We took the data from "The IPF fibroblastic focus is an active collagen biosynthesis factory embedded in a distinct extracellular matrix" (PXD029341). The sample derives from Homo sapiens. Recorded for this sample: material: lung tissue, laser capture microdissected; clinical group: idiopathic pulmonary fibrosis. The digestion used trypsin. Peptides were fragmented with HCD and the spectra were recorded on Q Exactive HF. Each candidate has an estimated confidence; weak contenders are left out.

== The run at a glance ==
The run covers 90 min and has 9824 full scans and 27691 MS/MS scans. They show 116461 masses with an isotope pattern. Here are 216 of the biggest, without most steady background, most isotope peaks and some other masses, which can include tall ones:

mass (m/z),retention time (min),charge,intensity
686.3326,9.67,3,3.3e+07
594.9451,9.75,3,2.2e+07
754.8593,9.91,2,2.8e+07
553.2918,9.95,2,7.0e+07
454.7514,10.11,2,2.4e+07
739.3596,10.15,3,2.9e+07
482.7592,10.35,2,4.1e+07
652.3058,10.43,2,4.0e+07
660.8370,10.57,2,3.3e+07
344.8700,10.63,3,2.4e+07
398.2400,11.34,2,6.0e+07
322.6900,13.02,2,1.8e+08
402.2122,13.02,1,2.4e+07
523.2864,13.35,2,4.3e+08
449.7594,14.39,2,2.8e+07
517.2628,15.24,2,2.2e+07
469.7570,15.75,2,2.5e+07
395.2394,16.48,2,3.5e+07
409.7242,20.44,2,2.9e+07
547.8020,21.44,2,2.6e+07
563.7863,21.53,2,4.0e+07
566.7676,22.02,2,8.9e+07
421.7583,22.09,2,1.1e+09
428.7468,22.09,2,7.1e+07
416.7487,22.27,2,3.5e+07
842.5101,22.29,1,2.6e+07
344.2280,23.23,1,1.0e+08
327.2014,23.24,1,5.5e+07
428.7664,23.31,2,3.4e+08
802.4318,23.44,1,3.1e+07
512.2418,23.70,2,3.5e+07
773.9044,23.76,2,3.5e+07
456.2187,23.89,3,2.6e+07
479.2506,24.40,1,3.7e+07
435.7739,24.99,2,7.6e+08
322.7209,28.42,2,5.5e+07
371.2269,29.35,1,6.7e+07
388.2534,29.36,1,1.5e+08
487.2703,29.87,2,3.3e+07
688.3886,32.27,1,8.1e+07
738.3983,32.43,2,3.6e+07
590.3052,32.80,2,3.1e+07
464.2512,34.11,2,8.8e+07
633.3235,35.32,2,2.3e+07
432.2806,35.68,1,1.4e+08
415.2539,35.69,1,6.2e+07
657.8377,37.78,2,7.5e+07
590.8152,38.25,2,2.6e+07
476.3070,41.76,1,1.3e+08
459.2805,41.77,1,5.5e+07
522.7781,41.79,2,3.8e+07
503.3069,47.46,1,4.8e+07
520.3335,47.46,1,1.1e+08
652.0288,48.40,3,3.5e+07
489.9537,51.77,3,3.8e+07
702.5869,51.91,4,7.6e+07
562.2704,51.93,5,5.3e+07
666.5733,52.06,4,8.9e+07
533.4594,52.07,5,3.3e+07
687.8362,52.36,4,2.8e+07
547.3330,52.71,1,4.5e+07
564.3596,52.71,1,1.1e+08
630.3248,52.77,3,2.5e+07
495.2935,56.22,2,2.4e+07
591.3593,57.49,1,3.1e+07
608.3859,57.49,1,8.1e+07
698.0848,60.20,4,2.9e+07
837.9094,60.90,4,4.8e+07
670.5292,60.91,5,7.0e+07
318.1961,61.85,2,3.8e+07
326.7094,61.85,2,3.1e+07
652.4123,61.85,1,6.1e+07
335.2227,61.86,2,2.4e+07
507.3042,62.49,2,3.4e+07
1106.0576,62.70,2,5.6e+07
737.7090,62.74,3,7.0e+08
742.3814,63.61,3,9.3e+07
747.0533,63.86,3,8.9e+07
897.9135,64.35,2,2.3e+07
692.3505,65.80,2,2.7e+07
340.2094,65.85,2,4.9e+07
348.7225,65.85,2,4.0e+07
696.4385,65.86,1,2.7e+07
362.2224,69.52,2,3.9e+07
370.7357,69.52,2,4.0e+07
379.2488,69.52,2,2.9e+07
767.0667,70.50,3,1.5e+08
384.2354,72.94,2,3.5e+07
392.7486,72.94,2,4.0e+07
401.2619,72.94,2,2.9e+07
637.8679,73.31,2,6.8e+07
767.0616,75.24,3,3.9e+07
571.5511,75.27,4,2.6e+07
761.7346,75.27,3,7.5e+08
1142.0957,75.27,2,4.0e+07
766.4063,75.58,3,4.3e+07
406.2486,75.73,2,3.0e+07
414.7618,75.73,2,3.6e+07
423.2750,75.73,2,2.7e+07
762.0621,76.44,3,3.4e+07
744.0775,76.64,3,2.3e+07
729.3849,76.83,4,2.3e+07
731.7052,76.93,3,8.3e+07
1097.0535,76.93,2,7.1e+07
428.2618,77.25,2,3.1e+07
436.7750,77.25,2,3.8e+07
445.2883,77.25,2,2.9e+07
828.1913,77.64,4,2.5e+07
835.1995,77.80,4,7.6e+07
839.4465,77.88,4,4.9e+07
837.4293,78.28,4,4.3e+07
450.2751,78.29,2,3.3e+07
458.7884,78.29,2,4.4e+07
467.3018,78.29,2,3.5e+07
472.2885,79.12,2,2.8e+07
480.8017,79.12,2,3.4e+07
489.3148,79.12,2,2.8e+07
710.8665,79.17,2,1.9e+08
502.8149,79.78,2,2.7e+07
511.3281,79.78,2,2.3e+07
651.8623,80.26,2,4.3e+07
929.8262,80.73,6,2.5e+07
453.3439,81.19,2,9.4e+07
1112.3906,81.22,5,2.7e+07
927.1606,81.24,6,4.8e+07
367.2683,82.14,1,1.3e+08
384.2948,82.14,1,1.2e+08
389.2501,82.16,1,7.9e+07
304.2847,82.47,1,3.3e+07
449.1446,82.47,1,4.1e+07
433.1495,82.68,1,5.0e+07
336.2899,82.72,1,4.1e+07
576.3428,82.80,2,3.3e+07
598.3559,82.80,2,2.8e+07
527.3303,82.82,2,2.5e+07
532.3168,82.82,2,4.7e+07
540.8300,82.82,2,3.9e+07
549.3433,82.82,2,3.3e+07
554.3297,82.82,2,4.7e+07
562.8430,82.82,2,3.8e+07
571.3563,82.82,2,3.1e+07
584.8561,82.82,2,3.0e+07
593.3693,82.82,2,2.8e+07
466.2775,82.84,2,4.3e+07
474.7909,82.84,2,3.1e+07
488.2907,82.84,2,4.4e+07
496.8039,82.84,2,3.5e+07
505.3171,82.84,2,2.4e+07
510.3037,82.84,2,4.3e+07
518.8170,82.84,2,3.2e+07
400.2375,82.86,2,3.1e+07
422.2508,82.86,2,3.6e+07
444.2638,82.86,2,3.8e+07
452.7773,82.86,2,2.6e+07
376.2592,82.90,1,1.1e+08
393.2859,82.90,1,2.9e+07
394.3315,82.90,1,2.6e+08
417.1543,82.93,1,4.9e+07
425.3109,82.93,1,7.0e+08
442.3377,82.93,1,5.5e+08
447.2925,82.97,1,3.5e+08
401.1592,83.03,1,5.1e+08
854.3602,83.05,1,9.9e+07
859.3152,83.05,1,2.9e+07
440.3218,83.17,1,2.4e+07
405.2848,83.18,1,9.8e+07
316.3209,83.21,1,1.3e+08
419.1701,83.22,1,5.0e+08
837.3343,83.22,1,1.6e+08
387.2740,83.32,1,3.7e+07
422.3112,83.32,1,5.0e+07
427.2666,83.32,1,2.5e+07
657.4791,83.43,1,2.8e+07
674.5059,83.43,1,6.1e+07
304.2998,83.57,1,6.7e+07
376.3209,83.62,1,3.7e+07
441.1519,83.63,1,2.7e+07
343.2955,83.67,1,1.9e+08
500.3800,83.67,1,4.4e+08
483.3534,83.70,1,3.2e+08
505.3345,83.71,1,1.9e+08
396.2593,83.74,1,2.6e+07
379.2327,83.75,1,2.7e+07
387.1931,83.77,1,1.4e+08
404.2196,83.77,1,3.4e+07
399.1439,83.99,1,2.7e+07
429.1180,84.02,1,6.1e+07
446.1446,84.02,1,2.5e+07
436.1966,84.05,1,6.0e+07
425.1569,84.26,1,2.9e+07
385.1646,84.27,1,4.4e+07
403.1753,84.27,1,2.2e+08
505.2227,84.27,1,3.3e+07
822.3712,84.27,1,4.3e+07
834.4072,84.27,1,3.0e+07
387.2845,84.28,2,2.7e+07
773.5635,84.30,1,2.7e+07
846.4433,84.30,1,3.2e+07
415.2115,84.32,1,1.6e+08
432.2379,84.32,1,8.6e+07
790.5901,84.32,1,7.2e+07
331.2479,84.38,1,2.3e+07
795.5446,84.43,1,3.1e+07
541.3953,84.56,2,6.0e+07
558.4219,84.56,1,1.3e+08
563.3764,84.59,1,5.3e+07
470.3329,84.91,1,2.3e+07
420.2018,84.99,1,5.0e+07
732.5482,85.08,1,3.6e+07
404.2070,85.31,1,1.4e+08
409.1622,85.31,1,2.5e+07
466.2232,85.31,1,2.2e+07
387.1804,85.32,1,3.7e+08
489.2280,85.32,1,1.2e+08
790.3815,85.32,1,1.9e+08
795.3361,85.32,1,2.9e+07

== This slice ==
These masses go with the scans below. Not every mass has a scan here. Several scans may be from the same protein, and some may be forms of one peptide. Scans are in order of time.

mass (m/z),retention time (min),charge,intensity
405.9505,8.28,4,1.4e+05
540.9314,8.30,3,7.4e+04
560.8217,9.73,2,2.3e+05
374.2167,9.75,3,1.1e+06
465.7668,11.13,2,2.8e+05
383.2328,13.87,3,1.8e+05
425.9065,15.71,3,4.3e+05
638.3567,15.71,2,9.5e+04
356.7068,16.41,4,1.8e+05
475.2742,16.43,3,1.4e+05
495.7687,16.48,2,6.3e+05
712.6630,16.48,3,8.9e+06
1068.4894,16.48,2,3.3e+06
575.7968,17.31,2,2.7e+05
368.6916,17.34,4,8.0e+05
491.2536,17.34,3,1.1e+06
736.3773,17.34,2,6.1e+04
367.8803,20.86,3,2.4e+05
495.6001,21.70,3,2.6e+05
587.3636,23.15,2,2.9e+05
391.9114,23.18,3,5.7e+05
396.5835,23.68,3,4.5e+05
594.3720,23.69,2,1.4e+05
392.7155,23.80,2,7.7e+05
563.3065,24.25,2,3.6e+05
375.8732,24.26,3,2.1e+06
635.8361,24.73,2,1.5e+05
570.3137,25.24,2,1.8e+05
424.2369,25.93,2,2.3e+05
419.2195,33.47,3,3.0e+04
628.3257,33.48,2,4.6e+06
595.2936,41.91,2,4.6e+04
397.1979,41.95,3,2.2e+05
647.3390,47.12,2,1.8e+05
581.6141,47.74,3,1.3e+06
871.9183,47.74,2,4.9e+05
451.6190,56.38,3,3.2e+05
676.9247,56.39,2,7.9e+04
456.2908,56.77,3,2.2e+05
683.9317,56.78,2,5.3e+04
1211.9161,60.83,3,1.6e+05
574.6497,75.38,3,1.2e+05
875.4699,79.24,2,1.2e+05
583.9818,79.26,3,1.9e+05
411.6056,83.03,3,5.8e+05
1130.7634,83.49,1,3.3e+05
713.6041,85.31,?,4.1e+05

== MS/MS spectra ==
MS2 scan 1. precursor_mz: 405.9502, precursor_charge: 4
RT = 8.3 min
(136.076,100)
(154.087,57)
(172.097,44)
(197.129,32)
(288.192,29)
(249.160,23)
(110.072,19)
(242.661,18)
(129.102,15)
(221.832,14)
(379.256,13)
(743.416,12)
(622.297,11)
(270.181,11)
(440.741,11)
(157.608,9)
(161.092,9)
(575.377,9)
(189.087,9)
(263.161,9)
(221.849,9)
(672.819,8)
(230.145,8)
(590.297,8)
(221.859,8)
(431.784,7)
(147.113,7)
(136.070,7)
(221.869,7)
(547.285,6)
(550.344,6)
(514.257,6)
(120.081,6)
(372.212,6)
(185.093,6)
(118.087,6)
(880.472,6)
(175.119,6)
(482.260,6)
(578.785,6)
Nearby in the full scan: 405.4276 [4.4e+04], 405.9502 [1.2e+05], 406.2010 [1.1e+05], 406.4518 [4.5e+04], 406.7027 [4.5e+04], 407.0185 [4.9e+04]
Matched peaks:
- y1 +K, 147.113
- y8, 743.416
- y8^2+, 372.212
- y9 +H, 880.472
- y9^2+, 440.741
- y10^2+ +M(ox), 514.257
- y11^2+ +E, 578.785
- y12^2+ +S, 622.297
- y13^2+ +T, 672.819
- y1-H2O, 129.102
- y10-CH4SO^2+, 482.260
- y12-CH4SO^2+, 590.297
- a2, 249.160
- Imm-H, 110.072
- Imm-Y, 136.076
Peptide call: YLTSEM(ox)HGARPGASK
Match confidence: confident
Alternative assignments: none close

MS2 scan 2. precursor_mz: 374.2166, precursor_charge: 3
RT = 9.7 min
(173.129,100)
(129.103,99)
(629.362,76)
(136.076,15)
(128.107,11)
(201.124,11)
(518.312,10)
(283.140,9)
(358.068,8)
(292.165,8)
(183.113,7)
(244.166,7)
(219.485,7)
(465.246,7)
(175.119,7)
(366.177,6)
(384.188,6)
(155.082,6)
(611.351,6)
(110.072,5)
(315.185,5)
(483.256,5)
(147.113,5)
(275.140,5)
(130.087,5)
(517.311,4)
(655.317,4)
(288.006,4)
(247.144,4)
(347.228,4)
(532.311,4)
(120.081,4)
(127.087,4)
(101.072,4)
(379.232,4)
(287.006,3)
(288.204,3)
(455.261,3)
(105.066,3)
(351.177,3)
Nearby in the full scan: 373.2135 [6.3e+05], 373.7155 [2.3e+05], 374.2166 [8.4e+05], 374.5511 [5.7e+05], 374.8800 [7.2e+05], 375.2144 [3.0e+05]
Matched peaks:
- y1 +K, 147.113
- y3 +TV, 347.228
- y5 +GQ, 532.311
- y6 +P, 629.362
- y6^2+, 315.185
- y7^2+ +K, 379.232
- y9^2+ +IY, 517.311
- b2 +SI, 201.124
- y1-H2O, 129.103
- y1-NH3, 130.087
- y6-H2O, 611.351
- b2-H2O, 183.113
- a2, 173.129
- int(PG-CO), 127.087
- int(PG), 155.082
- int(PGQ), 283.140
- int(YK), 292.165
- int(PGQT), 384.188
- int(PGQTV), 483.256
- Imm-Q, 101.072
- Imm-Y, 136.076
Peptide call: SIYKPGQTVK
Match confidence: confident
Alternative assignments: none close

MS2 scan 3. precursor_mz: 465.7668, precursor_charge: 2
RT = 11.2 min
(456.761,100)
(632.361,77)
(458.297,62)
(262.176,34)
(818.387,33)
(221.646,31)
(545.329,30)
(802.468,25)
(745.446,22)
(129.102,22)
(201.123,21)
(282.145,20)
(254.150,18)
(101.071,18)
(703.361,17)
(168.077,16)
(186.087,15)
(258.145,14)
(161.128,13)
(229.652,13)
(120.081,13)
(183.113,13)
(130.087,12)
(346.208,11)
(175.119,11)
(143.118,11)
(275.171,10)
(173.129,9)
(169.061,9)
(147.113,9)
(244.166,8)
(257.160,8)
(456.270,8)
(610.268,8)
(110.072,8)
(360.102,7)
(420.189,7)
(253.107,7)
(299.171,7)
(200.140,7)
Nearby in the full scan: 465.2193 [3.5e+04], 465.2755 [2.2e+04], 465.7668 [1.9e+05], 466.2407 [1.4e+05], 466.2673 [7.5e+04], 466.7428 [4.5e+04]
Matched peaks: nothing assigned
Peptide call: unassigned

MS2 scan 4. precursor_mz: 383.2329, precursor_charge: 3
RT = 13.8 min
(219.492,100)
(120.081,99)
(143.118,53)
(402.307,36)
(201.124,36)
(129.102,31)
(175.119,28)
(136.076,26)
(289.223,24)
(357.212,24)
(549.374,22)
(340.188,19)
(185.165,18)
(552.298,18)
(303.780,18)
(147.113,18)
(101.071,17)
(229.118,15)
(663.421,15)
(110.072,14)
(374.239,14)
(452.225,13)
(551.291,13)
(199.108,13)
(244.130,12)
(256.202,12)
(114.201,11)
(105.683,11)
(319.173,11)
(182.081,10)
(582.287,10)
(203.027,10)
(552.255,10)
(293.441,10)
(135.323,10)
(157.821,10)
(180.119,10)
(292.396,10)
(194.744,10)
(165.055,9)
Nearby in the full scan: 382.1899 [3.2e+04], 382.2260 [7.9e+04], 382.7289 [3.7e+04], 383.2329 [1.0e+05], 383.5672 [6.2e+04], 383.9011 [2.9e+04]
Matched peaks:
- y1 +K, 147.113
- y2 +K(me), 289.223
- y3 +L, 402.307
- y4 +F, 549.374
- y5 +N, 663.421
- b2 +KD, 244.130
- b3 +L, 357.212
- y1-H2O, 129.102
- b3-NH3, 340.188
- b5-NH3, 582.287
- Imm-Q, 101.071
- Imm-F, 120.081
Peptide call: KDLQNFLK(me)K
Match confidence: leaning
Alternative assignments: KDLQNFLKK(me) (doubtful)

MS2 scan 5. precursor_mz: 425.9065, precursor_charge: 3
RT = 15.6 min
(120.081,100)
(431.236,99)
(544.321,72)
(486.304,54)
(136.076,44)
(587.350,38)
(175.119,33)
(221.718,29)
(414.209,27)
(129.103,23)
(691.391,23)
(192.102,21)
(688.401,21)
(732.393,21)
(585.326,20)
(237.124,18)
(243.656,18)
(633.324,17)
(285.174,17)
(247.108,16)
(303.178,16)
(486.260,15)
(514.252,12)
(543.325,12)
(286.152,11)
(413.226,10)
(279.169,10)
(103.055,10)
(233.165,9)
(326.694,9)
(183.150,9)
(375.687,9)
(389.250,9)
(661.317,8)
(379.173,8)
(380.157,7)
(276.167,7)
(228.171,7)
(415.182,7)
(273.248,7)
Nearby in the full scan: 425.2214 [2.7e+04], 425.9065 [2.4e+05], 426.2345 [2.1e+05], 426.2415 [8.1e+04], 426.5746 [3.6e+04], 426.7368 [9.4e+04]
Matched peaks:
- y1 +R, 175.119
- y2 +Q, 303.178
- y3 +Q, 431.236
- y4 +I, 544.321
- y5 +F, 691.391
- b2 +VK, 228.171
- b4 +EE, 486.260
- b5 +V, 585.326
- b6 +F, 732.393
- y2-NH3, 286.152
- y3-H2O, 413.226
- y3-NH3, 414.209
- Imm-F, 120.081
Peptide call: VKEEVFIQQR
Match confidence: confident
Alternative assignments: none close
Likely also present: YTTPLTR, 2+, precursor 426.23. Ions: y2 276.167, y3 389.250, y4 486.304, y5 587.350, y6 688.401

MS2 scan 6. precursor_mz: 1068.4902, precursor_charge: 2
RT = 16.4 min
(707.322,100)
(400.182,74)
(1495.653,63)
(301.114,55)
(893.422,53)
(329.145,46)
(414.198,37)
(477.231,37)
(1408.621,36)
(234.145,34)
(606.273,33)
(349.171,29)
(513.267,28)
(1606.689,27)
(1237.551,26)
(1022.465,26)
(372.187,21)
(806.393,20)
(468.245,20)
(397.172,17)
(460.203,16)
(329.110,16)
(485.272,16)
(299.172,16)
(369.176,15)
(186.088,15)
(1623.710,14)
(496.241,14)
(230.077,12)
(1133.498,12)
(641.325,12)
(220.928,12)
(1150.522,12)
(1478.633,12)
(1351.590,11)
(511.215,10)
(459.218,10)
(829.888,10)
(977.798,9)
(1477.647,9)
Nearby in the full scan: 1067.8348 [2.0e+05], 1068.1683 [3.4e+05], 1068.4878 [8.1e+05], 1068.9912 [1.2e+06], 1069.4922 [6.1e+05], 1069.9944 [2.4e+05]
Matched peaks:
- y2 +SK, 234.145
- y3 +D, 349.171
- y4 +Q, 477.231
- y5 +E, 606.273
- y6 +T, 707.322
- y7 +V, 806.393
- y8 +S, 893.422
- y9 +E, 1022.465
- y10 +Q, 1150.522
- y11 +S, 1237.551
- y12 +N, 1351.590
- y13 +G, 1408.621
- y14 +S, 1495.653
- y15 +Q, 1623.710
- b3 +VDN, 329.145
- b4 +A, 400.182
- b5 +L, 513.267
- b6 +Q, 641.325
- y4-H2O, 459.218
- y4-NH3, 460.203
- y10-NH3, 1133.498
- y14-H2O, 1477.647
- y14-NH3, 1478.633
- y15-NH3, 1606.689
- b5-NH3, 496.241
- a4, 372.187
- a5, 485.272
- int(NA), 186.088
- int(DN), 230.077
- int(NAL), 299.172
- int(DNA), 301.114
- int(DNAL), 414.198
Peptide call: VDNALQSGNSQESVTEQDSK
Match confidence: confident
Alternative assignments: none close

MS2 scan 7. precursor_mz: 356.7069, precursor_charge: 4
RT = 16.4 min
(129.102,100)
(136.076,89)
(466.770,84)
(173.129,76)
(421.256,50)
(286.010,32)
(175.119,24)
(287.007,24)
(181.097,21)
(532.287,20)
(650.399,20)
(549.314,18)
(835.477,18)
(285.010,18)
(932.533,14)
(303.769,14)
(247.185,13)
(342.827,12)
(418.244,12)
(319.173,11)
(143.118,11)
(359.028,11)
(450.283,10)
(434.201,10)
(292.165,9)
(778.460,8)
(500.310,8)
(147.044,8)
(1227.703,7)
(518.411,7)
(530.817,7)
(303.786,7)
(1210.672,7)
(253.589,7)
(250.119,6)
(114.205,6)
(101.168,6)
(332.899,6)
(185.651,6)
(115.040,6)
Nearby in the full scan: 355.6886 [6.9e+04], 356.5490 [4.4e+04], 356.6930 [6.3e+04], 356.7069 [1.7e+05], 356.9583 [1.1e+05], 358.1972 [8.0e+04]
Compared with scan 2, the neutral mass is about 303.17 Da heavier. Moved by the same mass, divided by the ion's charge: that scan's y1 to 450.283 (y3 here), y3 to 650.399 (y5 here), y5 to 835.477 (y7 here), y6 to 932.533 (y8 here), y6^2+ to 466.770 (y8^2+ here).
Matched peaks:
- y1 +R, 175.119
- y3 +KF, 450.283
- y5 +TV, 650.399
- y6 +Q, 778.460
- y7 +G, 835.477
- y7^2+, 418.244
- y8 +P, 932.533
- y8^2+, 466.770
- y9^2+ +K, 530.817
- a2, 173.129
- int(YK), 292.165
- Imm-Y, 136.076
Peptide call: SIYKPGQTVKFR
Match confidence: confident
Alternative assignments: none close

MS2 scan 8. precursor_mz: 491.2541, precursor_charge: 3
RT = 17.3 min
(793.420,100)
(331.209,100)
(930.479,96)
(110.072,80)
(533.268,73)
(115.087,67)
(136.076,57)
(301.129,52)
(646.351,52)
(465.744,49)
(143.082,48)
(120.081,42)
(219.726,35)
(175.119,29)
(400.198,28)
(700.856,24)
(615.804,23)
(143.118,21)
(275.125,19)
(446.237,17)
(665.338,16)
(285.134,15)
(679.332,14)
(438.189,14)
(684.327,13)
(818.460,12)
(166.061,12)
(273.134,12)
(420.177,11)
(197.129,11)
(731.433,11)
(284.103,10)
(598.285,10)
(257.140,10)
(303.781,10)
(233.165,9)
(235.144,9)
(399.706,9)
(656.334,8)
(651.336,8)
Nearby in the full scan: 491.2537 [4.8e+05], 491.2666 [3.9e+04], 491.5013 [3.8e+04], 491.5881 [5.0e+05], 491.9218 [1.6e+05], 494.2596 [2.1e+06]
Matched peaks:
- y1 +R, 175.119
- y3 +GV, 331.209
- y4 +D, 446.237
- y5 +S, 533.268
- y6 +I, 646.351
- y7 +F, 793.420
- y8 +H, 930.479
- y8^2+, 465.744
- y10^2+ +YH, 615.804
- y11^2+ +V, 665.338
- y12^2+ +A, 700.856
- b2 +AA, 143.082
- b6, 679.332
- y11-H2O^2+, 656.334
- a2, 115.087
- a6, 651.336
- int(HF-CO), 257.140
- int(YH-CO), 273.134
- int(HH), 275.125
- int(HF), 285.134
- int(YH), 301.129
- int(VYH), 400.198
- int(YHH), 438.189
- Imm-H, 110.072
- Imm-F, 120.081
- Imm-Y, 136.076
Peptide call: AAVYHHFISDGVR
Match confidence: confident
Alternative assignments: none close

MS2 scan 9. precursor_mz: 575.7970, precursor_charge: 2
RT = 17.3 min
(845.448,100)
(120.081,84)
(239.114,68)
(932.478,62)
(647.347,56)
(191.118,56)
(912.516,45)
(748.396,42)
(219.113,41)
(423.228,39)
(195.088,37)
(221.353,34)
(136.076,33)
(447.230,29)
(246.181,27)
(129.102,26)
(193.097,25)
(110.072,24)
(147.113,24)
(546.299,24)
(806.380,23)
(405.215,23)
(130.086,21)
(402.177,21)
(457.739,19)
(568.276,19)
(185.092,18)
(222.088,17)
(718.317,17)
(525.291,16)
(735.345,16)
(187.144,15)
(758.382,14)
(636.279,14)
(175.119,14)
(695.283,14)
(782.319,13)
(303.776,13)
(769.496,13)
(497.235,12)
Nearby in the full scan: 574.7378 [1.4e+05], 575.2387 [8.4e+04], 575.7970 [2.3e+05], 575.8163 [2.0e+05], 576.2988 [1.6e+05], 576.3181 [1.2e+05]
Matched peaks:
- y1 +R, 175.119
- y4 +NTG, 447.230
- y5 +V, 546.299
- y6 +T, 647.347
- y7 +T, 748.396
- y8 +P, 845.448
- y8^2+, 423.228
- y9 +S, 932.478
- b2 +AF, 219.113
- y9-H2O^2+, 457.739
- a2, 191.118
- int(SP), 185.092
- Imm-F, 120.081
Peptide call: AFSPTTVNTGR
Match confidence: confident
Alternative assignments: none close
Likely also present: THYYAVAVVK, 2+, precursor 575.82. Ions: y1 147.113, b2 239.114, y2 246.181, b3 402.177, b5 636.279, b6 735.345, b7 806.380, y8 912.516

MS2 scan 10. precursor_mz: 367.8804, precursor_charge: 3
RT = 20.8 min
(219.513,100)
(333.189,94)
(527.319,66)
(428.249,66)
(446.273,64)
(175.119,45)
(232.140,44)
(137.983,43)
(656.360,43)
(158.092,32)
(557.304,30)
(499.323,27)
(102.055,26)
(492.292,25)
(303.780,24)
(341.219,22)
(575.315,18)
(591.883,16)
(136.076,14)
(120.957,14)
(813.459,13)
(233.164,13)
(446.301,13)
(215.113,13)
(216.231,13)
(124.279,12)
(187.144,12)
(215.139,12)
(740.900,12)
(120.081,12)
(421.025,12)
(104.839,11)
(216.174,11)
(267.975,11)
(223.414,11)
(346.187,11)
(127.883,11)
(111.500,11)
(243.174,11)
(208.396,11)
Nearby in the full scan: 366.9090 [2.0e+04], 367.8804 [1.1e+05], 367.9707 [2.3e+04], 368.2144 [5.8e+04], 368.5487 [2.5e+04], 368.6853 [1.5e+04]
Matched peaks: nothing assigned
Peptide call: unidentified

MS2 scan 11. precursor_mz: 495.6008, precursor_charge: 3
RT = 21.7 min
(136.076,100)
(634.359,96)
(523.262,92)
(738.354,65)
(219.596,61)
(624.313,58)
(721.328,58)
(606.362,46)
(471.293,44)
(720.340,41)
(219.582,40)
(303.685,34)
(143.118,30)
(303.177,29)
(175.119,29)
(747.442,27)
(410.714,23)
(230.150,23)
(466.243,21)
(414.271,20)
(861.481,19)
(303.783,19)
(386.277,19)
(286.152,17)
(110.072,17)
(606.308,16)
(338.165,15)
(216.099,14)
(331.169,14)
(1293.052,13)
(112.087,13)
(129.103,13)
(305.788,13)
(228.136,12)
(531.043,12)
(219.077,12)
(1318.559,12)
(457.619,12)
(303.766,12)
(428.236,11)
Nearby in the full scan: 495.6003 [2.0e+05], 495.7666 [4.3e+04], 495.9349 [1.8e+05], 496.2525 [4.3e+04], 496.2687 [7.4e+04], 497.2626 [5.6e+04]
Matched peaks:
- y1 +R, 175.119
- y2 +Q, 303.177
- y3 +Y, 466.243
- y4 +G, 523.262
- y5 +T, 624.313
- y6 +N, 738.354
- b2 +SK(me), 230.150
- b4 +AI, 414.271
- b5 +G, 471.293
- b6 +Y, 634.359
- b7 +L, 747.442
- b8 +N, 861.481
- y2-NH3, 286.152
- y5-H2O, 606.308
- y6-H2O, 720.340
- y6-NH3, 721.328
- a4, 386.277
- a6, 606.362
- int(NT), 216.099
- int(LN), 228.136
- Imm-R-NH3, 112.087
- Imm-Y, 136.076
Peptide call: SK(me)AIGYLNTGYQR
Match confidence: fairly confident
Alternative assignments: none close

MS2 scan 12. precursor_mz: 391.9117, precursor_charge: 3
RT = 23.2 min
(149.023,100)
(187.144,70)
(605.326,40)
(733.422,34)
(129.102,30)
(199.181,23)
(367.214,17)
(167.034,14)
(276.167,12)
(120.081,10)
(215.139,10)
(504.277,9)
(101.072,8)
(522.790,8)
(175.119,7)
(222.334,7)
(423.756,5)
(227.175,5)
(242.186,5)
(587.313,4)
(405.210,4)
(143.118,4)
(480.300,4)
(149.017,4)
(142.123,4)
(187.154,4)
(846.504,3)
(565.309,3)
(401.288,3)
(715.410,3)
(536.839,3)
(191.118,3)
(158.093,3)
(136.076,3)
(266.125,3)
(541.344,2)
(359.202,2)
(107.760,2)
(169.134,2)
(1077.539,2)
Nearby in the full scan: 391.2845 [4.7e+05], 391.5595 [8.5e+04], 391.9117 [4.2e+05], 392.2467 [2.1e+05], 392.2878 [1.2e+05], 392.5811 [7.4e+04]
Matched peaks:
- y1 +R, 175.119
- y2 +T, 276.167
- y3 +E, 405.210
- y4 +V, 504.277
- y5 +T, 605.326
- y6 +K, 733.422
- y6^2+, 367.214
- y7 +I, 846.504
- y7^2+, 423.756
- y8^2+ +L, 480.300
- y9^2+ +L, 536.839
- b2 +TL, 215.139
- y1-NH3, 158.093
- y5-H2O, 587.313
- y6-H2O, 715.410
- a2, 187.144
- int(LL-CO), 199.181
- int(LL), 227.175
- int(IK), 242.186
Peptide call: TLLIKTVETR
Match confidence: confident
Alternative assignments: none close

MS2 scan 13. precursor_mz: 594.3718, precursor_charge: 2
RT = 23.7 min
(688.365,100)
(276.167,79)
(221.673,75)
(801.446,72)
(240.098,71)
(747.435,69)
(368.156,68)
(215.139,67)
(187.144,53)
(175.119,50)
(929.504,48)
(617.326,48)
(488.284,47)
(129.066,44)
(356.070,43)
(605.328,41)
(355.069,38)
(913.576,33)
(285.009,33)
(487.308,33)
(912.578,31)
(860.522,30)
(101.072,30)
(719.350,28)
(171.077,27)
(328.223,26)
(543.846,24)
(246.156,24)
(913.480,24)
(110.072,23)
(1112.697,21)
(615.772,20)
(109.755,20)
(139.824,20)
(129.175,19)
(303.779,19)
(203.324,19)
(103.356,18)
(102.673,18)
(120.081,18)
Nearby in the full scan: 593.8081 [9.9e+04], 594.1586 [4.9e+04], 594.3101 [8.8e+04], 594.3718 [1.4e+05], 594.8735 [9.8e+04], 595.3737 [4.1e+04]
Against scan 12, this peptide measures about 14.02 Da heavier. Shared peaks include scan 12's b2, y1, y2 and y5. Moved by the same mass, divided by the ion's charge: that scan's y6 to 747.435, y7 to 860.522, y8^2+ to 487.308, y9^2+ to 543.846.
Matched peaks:
- y1 +R, 175.119
- y2 +T, 276.167
- y5 +TVE, 605.328
- y6 +K(me), 747.435
- y7 +I, 860.522
- y8^2+ +L, 487.308
- y9^2+ +L, 543.846
- b2 +TL, 215.139
- b3 +L, 328.223
- b8, 912.578
- a2, 187.144
- b8 isotope, 913.576
Peptide call: TLLIK(me)TVETR
Match confidence: fairly confident
Alternative assignments: none close

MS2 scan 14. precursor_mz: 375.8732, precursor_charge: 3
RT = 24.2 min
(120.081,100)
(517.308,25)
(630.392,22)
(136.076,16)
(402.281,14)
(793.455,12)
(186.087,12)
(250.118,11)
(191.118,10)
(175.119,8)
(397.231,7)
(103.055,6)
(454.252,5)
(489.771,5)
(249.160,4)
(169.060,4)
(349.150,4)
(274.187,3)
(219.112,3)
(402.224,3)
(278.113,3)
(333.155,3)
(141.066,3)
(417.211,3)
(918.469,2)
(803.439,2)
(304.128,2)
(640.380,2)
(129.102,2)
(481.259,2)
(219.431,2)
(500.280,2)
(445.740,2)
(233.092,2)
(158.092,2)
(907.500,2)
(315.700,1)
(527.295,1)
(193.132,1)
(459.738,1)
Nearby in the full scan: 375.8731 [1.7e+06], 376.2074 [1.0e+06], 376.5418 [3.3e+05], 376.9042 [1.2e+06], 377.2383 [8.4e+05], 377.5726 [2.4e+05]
Matched peaks:
- y1 +R, 175.119
- y2 +V, 274.187
- y3 +K, 402.281
- y4 +D, 517.308
- y5 +I, 630.392
- y5^2+, 315.700
- y6 +Y, 793.455
- y6^2+, 397.231
- y7 +N, 907.500
- y7^2+, 454.252
- y8^2+ +A, 489.771
- b2 +FA, 219.112
- b3 +N, 333.155
- y1-NH3, 158.092
- y3-NH3^2+, 193.132
- y4-NH3, 500.280
- y7-NH3^2+, 445.740
- y8-NH3^2+, 481.259
- a2, 191.118
- int(AN), 186.087
- int(NY-CO), 250.118
- int(NY), 278.113
- int(ANY), 349.150
- Imm-F, 120.081
- Imm-Y, 136.076
Peptide call: FANYIDKVR
Match confidence: confident
Alternative assignments: none close

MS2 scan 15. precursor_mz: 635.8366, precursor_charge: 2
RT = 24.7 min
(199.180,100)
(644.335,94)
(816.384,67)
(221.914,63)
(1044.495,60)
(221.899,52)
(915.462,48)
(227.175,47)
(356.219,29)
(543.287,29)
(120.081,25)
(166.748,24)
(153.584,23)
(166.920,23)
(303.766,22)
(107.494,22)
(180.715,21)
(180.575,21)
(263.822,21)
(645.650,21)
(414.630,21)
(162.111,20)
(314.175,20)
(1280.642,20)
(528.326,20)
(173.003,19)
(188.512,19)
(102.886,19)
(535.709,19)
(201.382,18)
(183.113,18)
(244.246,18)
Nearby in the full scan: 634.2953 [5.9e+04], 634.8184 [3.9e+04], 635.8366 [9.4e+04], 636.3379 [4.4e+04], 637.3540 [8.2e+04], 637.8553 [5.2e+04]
Matched peaks:
- y4, 543.287
- y5 +T, 644.335
- y7 +GD, 816.384
- y8 +V, 915.462
- y9 +E, 1044.495
- b2 +II, 227.175
- b3 +E, 356.219
- a2, 199.180
Peptide call: IIEVGDTPK(fo)DR
Match confidence: fairly confident
Alternative assignments: none close

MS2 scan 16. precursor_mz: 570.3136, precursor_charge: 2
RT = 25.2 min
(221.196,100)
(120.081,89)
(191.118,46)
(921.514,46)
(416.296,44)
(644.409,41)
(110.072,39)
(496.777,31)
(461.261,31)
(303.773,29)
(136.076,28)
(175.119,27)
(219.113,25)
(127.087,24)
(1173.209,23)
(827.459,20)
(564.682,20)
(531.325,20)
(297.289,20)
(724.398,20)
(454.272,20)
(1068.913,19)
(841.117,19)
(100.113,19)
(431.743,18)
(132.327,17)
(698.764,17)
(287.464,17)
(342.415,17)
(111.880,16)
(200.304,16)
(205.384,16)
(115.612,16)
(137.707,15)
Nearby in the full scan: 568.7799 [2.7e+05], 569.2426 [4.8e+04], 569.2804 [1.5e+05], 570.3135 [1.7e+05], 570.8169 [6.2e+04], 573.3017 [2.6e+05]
Matched peaks:
- y1 +R, 175.119
- y4 +EKV, 531.325
- y5 +I, 644.409
- y7 +NY, 921.514
- y7^2+, 461.261
- y8^2+ +A, 496.777
- b2 +FA, 219.113
- a2, 191.118
- Imm-F, 120.081
- Imm-Y, 136.076
Peptide call: FANYIEKVR
Match confidence: tentative
Alternative assignments: FANYIDK(me)VR (doubtful)

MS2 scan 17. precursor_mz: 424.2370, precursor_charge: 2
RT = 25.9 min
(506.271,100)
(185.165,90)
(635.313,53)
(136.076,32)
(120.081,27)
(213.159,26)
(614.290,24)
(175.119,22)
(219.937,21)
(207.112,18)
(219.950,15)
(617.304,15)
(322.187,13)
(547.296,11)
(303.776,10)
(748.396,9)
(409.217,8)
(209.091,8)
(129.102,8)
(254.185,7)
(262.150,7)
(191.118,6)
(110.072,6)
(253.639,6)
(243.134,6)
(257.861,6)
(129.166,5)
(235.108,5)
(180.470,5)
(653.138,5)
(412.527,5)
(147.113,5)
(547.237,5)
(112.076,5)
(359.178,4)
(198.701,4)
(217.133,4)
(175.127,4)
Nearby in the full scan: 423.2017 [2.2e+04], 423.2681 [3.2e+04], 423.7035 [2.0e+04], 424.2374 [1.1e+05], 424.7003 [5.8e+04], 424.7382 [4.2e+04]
Matched peaks:
- y1 +R, 175.119
- y2 +S, 262.150
- y3 +F, 409.217
- y4 +P, 506.271
- y4^2+, 253.639
- y5 +E, 635.313
- y6 +I, 748.396
- b2 +VI, 213.159
- y5-H2O, 617.304
- a2, 185.165
- int(FS-CO), 207.112
- int(FS), 235.108
- int(IE), 243.134
- Imm-F, 120.081
Peptide call: VIEPFSR
Match confidence: confident
Alternative assignments: none close

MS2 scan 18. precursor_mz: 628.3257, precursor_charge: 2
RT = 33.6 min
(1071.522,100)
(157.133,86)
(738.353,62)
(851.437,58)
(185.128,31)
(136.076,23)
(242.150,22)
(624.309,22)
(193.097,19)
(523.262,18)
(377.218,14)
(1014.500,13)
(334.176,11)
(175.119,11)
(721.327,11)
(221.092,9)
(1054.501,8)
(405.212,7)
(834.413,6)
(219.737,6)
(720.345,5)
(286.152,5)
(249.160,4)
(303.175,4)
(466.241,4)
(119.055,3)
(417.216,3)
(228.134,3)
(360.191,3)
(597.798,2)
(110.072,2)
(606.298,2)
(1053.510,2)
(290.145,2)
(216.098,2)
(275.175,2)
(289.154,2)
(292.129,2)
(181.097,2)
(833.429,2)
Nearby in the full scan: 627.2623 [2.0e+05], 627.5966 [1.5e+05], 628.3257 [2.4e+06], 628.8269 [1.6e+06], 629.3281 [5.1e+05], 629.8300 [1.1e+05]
Relative to scan 11, this peptide measures about 229.14 Da lighter. Shared peaks include that scan's y1, y2, y3, y4, y5 and y6. Moved by the same mass: scan 11's b4 to 185.128 (b2 here), b5 to 242.150 (b3 here), b6 to 405.212 (b4 here).
Matched peaks:
- y1 +R, 175.119
- y2 +Q, 303.175
- y3 +Y, 466.241
- y4 +G, 523.262
- y5 +T, 624.309
- y6 +N, 738.353
- y7 +L, 851.437
- y8 +Y, 1014.500
- y9 +G, 1071.522
- b2 +AI, 185.128
- b3 +G, 242.150
- b4 +Y, 405.212
- y2-NH3, 286.152
- y5-H2O, 606.298
- y6-H2O, 720.345
- y6-NH3, 721.327
- y7-H2O, 833.429
- y7-NH3, 834.413
- y7-H2O^2+, 417.216
- y9-H2O, 1053.510
- y9-NH3, 1054.501
- a2, 157.133
- a4, 377.218
- int(GY-CO), 193.097
- int(NT), 216.098
- int(GY), 221.092
- int(LN), 228.134
- int(YQ), 292.129
- int(IGY), 334.176
- Imm-Y, 136.076
Peptide call: AIGYLNTGYQR
Match confidence: confident
Alternative assignments: none close

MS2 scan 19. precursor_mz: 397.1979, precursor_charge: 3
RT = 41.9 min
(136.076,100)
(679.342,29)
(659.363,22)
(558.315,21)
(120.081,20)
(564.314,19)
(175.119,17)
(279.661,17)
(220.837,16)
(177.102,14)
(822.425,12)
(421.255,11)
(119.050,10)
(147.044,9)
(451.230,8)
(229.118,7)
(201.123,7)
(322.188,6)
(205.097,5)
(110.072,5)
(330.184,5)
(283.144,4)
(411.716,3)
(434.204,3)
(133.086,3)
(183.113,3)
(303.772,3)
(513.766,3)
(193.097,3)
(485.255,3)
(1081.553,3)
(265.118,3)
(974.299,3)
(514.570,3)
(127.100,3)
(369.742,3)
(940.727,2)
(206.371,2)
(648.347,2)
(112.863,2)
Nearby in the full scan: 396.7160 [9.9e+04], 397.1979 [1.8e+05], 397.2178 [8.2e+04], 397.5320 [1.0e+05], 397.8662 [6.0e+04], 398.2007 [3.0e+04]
Matched peaks:
- y1 +R, 175.119
- y2 +F, 322.188
- y3 +V, 421.255
- y4 +H, 558.315
- y4^2+, 279.661
- y5 +T, 659.363
- y5^2+, 330.184
- y6 +Y, 822.425
- y6^2+, 411.716
- y7^2+ +F, 485.255
- y8^2+ +G, 513.766
- a2, 193.097
- int(GF-CO), 177.102
- int(GF), 205.097
- int(YT), 265.118
- Imm-H, 110.072
- Imm-F, 120.081
- Imm-Y, 136.076
Peptide call: YGFYTHVFR
Match confidence: confident
Alternative assignments: none close

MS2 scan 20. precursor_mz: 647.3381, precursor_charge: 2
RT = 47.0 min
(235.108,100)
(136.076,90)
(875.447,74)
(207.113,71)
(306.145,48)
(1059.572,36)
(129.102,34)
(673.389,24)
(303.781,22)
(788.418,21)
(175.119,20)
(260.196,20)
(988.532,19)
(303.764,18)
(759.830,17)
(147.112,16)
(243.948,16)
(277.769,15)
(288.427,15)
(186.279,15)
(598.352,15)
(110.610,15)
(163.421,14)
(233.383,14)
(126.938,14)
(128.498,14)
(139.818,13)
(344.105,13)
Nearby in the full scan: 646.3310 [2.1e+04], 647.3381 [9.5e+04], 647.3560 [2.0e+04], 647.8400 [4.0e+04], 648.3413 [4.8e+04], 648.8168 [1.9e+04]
Matched peaks:
- y1 +K, 147.112
- y2 +I, 260.196
- y6, 673.389
- y7 +D, 788.418
- y8 +S, 875.447
- y9 +L, 988.532
- y10 +A, 1059.572
- b2 +YA, 235.108
- b3 +A, 306.145
- y1-H2O, 129.102
- a2, 207.113
- Imm-Y, 136.076
Peptide call: YAALSDQGLDIK
Match confidence: confident
Alternative assignments: none close

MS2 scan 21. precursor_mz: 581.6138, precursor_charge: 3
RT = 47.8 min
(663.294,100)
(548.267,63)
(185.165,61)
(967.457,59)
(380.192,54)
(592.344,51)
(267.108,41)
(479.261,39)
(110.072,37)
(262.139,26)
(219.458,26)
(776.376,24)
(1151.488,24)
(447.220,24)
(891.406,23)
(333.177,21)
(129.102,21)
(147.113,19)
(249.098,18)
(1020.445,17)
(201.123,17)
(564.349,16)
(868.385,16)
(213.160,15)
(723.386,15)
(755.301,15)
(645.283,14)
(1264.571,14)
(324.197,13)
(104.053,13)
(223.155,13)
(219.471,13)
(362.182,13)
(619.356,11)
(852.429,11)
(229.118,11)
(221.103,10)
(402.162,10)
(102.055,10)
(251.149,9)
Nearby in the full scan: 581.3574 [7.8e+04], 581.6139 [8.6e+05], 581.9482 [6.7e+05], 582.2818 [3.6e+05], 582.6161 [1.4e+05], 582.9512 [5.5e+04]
Matched peaks:
- y1 +K, 147.113
- y2 +D, 262.139
- y3 +A, 333.177
- y4 +N, 447.220
- y5 +T, 548.267
- y6 +D, 663.294
- y7 +L, 776.376
- y8 +D, 891.406
- y9 +E, 1020.445
- y10 +M, 1151.488
- y11 +I, 1264.571
- b2 +VI, 213.160
- b4 +EH, 479.261
- b5 +I, 592.344
- b6 +M, 723.386
- b7 +E, 852.429
- b8 +D, 967.457
- y1-H2O, 129.102
- y6-H2O, 645.283
- a2, 185.165
- a5, 564.349
- int(DL-CO), 201.123
- int(HI-CO), 223.155
- int(DL), 229.118
- int(EH-H2O), 249.098
- int(HI), 251.149
- int(EH), 267.108
- int(IEH-H2O), 362.182
- int(IEH), 380.192
- int(DTNA), 402.162
- Imm-E, 102.055
- Imm-M, 104.053
- Imm-H, 110.072
Peptide call: VIEHIMEDLDTNADK
Match confidence: confident
Alternative assignments: none close

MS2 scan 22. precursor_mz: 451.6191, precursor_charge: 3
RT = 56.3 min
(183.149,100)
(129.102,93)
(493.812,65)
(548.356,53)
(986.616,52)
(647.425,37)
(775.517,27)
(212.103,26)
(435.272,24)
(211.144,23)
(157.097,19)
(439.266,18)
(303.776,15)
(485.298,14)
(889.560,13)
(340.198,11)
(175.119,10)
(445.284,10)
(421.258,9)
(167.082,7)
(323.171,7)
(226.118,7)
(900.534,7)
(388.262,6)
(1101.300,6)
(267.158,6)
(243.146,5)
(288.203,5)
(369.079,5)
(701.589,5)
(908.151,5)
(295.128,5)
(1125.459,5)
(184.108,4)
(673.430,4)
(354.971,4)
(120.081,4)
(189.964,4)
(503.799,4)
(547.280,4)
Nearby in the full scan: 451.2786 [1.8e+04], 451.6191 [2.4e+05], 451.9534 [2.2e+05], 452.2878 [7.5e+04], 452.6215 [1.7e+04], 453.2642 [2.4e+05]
Matched peaks:
- y1 +R, 175.119
- y2 +I, 288.203
- y3 +F, 435.272
- y4 +I, 548.356
- y5 +V, 647.425
- y6 +K, 775.517
- y6^2+, 388.262
- y7 +N, 889.560
- y7^2+, 445.284
- y8 +P, 986.616
- y8^2+, 493.812
- b2 +GV, 157.097
- y8-NH3^2+, 485.298
- a2, 129.102
- int(PI-CO), 183.149
- int(PN-CO), 184.108
- int(PI), 211.144
- int(PN), 212.103
- int(NK), 243.146
- int(PNK), 340.198
- int(PNKV), 439.266
- Imm-F, 120.081
Peptide call: GVPIPNKVIFIR
Match confidence: confident
Alternative assignments: none close

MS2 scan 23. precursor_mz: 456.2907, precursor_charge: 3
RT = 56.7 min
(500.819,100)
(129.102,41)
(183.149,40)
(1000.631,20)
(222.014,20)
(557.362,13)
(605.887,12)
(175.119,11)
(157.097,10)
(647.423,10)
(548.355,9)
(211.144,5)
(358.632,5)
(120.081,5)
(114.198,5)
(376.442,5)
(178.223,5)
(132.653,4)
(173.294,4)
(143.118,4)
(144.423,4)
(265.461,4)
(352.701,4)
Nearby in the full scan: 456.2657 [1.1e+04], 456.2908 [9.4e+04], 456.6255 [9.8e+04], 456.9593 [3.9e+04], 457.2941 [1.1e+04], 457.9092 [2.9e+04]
Relative to scan 22, this peptide measures about 14.01 Da heavier. The peaks in common include that scan's b2, y1, y4 and y5. Moved by the same mass, divided by the ion's charge: that scan's y8 to 1000.631, y8^2+ to 500.819.
Matched peaks:
- y1 +R, 175.119
- y4 +IFI, 548.355
- y5 +V, 647.423
- y8 +PNK(me), 1000.631
- y8^2+, 500.819
- y9^2+ +I, 557.362
- y10^2+ +P, 605.887
- b2 +GV, 157.097
- a2, 129.102
- int(PI-CO), 183.149
- int(PI), 211.144
- Imm-F, 120.081
Peptide call: GVPIPNK(me)VIFIR
Match confidence: fairly confident
Alternative assignments: none close

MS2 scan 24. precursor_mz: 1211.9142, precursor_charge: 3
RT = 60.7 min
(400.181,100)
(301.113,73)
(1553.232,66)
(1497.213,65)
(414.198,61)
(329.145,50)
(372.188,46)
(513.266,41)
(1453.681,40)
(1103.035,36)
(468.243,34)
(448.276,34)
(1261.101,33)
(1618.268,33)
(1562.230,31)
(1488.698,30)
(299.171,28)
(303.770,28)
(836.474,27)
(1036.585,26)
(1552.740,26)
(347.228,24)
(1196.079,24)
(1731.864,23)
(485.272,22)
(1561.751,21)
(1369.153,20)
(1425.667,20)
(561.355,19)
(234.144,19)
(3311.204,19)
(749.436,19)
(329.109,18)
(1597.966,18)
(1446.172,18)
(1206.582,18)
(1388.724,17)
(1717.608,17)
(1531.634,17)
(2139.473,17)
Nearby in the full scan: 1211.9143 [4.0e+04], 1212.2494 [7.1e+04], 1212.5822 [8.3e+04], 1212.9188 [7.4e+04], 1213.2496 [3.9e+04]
Matched peaks:
- y2 +SK, 234.144
- y3 +L, 347.228
- y4 +T, 448.276
- y5 +L, 561.355
- y7 +ST, 749.436
- y8 +S, 836.474
- y10 +SL, 1036.585
- y20^2+, 1103.035
- y22^2+ +SV, 1196.079
- y27^2+, 1453.681
- y28^2+ +S, 1497.213
- b3 +VDN, 329.145
- b4 +A, 400.181
- b5 +L, 513.266
- y28-NH3^2+, 1488.698
- y29-NH3^2+, 1552.740
- a4, 372.188
- a5, 485.272
- int(NAL), 299.171
- int(DNA), 301.113
- int(DNAL), 414.198
- y29-NH3^2+ isotope, 1553.232
Peptide call: VDNALQSGNSQESVTEQDSK(me)DSTYSLSSTLTLSK
Match confidence: doubtful
Alternative assignments: none close

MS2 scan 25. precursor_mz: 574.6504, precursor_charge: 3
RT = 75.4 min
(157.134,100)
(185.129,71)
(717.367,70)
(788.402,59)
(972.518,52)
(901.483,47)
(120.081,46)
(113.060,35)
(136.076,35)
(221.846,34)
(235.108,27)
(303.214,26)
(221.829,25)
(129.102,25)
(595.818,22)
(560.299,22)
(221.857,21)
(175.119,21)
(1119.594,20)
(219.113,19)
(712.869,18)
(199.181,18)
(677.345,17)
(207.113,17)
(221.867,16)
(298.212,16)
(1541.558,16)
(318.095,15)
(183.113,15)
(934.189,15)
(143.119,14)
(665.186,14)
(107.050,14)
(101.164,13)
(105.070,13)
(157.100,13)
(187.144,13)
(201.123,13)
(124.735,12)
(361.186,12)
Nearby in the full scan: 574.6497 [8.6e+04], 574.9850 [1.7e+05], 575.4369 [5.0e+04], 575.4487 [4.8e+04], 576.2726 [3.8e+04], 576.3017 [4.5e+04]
Matched peaks:
- y1 +R, 175.119
- y2 +K, 303.214
- y6, 717.367
- y7 +A, 788.402
- y8 +L, 901.483
- y9 +A, 972.518
- y10 +F, 1119.594
- y10^2+, 560.299
- y11^2+ +A, 595.818
- y12^2+ +Y, 677.345
- y13^2+ +A, 712.869
- b2 +AL, 185.129
- b3 +L, 298.212
- a2, 157.134
- int(AY-CO), 207.113
- int(AF), 219.113
- int(AY), 235.108
- Imm-F, 120.081
- Imm-Y, 136.076
Peptide call: ALLAYAFALAGNQDKR
Match confidence: confident
Alternative assignments: none close

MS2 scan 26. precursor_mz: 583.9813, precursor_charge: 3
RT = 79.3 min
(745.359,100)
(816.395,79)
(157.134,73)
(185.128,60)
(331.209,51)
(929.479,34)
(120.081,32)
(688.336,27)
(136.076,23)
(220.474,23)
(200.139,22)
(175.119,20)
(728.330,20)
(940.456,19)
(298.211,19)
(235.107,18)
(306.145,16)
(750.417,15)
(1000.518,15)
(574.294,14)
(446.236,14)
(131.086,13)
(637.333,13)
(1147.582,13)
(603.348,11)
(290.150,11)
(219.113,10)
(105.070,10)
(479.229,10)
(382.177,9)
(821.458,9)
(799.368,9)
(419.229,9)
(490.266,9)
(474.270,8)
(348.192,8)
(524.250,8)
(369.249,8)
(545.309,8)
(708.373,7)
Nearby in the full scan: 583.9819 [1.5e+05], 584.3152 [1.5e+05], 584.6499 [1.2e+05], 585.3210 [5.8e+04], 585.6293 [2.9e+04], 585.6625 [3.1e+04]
Compared with scan 25, this peptide measures about 27.99 Da heavier. Recurring here: that scan's b2, b3 and y1. Moved by the same mass: that scan's y2 to 331.209, y6 to 745.359, y7 to 816.395, y8 to 929.479, y9 to 1000.518.
Matched peaks:
- y1 +R, 175.119
- y2 +K(fo), 331.209
- y3 +D, 446.236
- y4 +Q, 574.294
- y5 +N, 688.336
- y6 +G, 745.359
- y7 +A, 816.395
- y8 +L, 929.479
- y9 +A, 1000.518
- y10 +F, 1147.582
- b2 +AL, 185.128
- b3 +L, 298.211
- b4 +A, 369.249
- b6 +YA, 603.348
- b7 +F, 750.417
- b8 +A, 821.458
- y6-NH3, 728.330
- y7-NH3, 799.368
- a2, 157.134
- int(AF), 219.113
- int(AY), 235.107
- int(AFA), 290.150
- int(AYA), 306.145
- int(LAY), 348.192
- int(YAF), 382.177
- int(LAYA), 419.229
- Imm-F, 120.081
- Imm-Y, 136.076
Peptide call: ALLAYAFALAGNQDK(fo)R
Match confidence: fairly confident
Alternative assignments: none close

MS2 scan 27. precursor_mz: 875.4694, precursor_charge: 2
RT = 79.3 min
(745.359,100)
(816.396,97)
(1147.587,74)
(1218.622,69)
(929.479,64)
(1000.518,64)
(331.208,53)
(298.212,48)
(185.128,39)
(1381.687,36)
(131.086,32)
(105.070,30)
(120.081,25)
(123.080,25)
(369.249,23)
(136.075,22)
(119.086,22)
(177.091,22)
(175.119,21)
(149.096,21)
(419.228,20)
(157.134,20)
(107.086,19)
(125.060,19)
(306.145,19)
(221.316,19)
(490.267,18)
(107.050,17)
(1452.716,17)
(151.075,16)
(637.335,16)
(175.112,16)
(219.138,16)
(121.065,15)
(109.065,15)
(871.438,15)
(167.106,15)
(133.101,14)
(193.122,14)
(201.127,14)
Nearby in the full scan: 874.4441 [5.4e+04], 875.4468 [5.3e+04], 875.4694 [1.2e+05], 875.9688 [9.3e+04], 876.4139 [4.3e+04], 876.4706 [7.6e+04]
Same neutral mass as scan 26, at another charge and at about the same time. Shared peaks include scan 26's b4, y1, y2, y6, y7, y8, y9 and y10.
Matched peaks:
- y1 +R, 175.119
- y2 +K(fo), 331.208
- y6, 745.359
- y7 +A, 816.396
- y8 +L, 929.479
- y9 +A, 1000.518
- y10 +F, 1147.587
- y11 +A, 1218.622
- y12 +Y, 1381.687
- y13 +A, 1452.716
- b2 +AL, 185.128
- b3 +L, 298.212
- b4 +A, 369.249
- a2, 157.134
- int(AYA), 306.145
- int(LAYA), 419.228
- Imm-F, 120.081
- Imm-Y, 136.075
Peptide call: ALLAYAFALAGNQDK(fo)R
Match confidence: fairly confident
Alternative assignments: none close

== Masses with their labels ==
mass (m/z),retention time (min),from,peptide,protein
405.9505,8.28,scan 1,YLTSEM(ox)HGARPGASK,VWF
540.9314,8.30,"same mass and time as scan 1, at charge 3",YLTSEM(ox)HGARPGASK,VWF
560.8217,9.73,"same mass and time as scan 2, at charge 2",SIYKPGQTVK,A2M
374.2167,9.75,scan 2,SIYKPGQTVK,A2M
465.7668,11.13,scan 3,no label,-
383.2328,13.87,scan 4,KDLQNFLK(me)K (site uncertain),S100A9
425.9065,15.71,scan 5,VKEEVFIQQR,VWF
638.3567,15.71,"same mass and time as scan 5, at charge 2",VKEEVFIQQR,VWF
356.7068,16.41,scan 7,SIYKPGQTVKFR,A2M
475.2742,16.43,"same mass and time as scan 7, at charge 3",SIYKPGQTVKFR,A2M
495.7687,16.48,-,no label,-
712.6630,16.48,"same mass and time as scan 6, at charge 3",VDNALQSGNSQESVTEQDSK,Immunoglobulin kappa light chain (P0DOX7) (or a close relative)
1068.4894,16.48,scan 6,VDNALQSGNSQESVTEQDSK,Immunoglobulin kappa light chain (P0DOX7) (or a close relative)
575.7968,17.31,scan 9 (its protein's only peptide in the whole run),AFSPTTVNTGR,SEC61A1 (rests on one peptide)
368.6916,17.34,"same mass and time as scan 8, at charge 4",AAVYHHFISDGVR,C3
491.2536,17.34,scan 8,AAVYHHFISDGVR,C3
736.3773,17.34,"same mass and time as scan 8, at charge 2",AAVYHHFISDGVR,C3
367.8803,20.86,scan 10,no label,-
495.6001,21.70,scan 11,SK(me)AIGYLNTGYQR,A2M
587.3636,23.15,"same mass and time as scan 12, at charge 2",TLLIKTVETR,VIM
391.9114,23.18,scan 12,TLLIKTVETR,VIM
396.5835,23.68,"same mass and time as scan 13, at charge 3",TLLIK(me)TVETR,VIM
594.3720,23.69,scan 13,TLLIK(me)TVETR,VIM
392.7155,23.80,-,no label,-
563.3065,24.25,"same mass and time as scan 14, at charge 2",FANYIDKVR,VIM
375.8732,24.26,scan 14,FANYIDKVR,VIM
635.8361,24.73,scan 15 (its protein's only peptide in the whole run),IIEVGDTPK(fo)DR,SEC61A1 (or a close relative) (rests on one peptide)
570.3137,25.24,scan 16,FANYIEKVR (uncertain),"DES, if the peptide is right"
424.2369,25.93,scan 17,VIEPFSR,PSMD11
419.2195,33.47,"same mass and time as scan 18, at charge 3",AIGYLNTGYQR,A2M
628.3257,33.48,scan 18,AIGYLNTGYQR,A2M
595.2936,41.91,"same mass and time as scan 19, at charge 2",YGFYTHVFR,F2
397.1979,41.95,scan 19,YGFYTHVFR,F2
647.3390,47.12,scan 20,YAALSDQGLDIK,PALLD
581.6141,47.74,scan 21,VIEHIMEDLDTNADK,S100A9
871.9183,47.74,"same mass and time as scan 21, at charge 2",VIEHIMEDLDTNADK,S100A9
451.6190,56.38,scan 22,GVPIPNKVIFIR,A2M
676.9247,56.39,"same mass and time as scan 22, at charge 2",GVPIPNKVIFIR,A2M
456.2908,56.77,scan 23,GVPIPNK(me)VIFIR,A2M
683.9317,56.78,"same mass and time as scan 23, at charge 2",GVPIPNK(me)VIFIR,A2M
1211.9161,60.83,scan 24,VDNALQSGNSQESVTEQDSK(me)DSTYSLSSTLTLSK (only a guess),"Immunoglobulin kappa light chain (P0DOX7) (or a close relative), if the peptide is right"
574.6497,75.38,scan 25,ALLAYAFALAGNQDKR,A2M
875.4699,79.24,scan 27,ALLAYAFALAGNQDK(fo)R,A2M
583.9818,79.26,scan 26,ALLAYAFALAGNQDK(fo)R,A2M
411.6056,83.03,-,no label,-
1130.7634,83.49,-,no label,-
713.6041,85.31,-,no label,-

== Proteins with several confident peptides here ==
- Scans 1 and 5: 2 peptides of von Willebrand factor (VWF, P04275). These scans cover residues 1780-1794 and 2536-2545 of its 2813 residues.
- Scans 2, 7, 11, 18, 22, 23, 25, 26 and 27: 6 peptides of Alpha-2-macroglobulin (A2M, P01023). These scans cover residues 136-147, 376-387, 1002-1014 and 1148-1163 of its 1474 residues.
- Scans 4 and 21: 2 peptides of Protein S100-A9 (S100A9, P06702). These scans cover residues 43-51 and 58-72 of its 114 residues.
- Scans 9 and 15: 2 peptides of Protein transport protein Sec61 subunit alpha isoform 1 (SEC61A1, P61619). These scans cover residues 99-109 and 195-205 of its 476 residues. 1 of the peptides could also come from a close relative.
- Scans 12, 13 and 14: 2 peptides of Vimentin (VIM, P08670). These scans cover residues 114-122 and 441-450 of its 466 residues.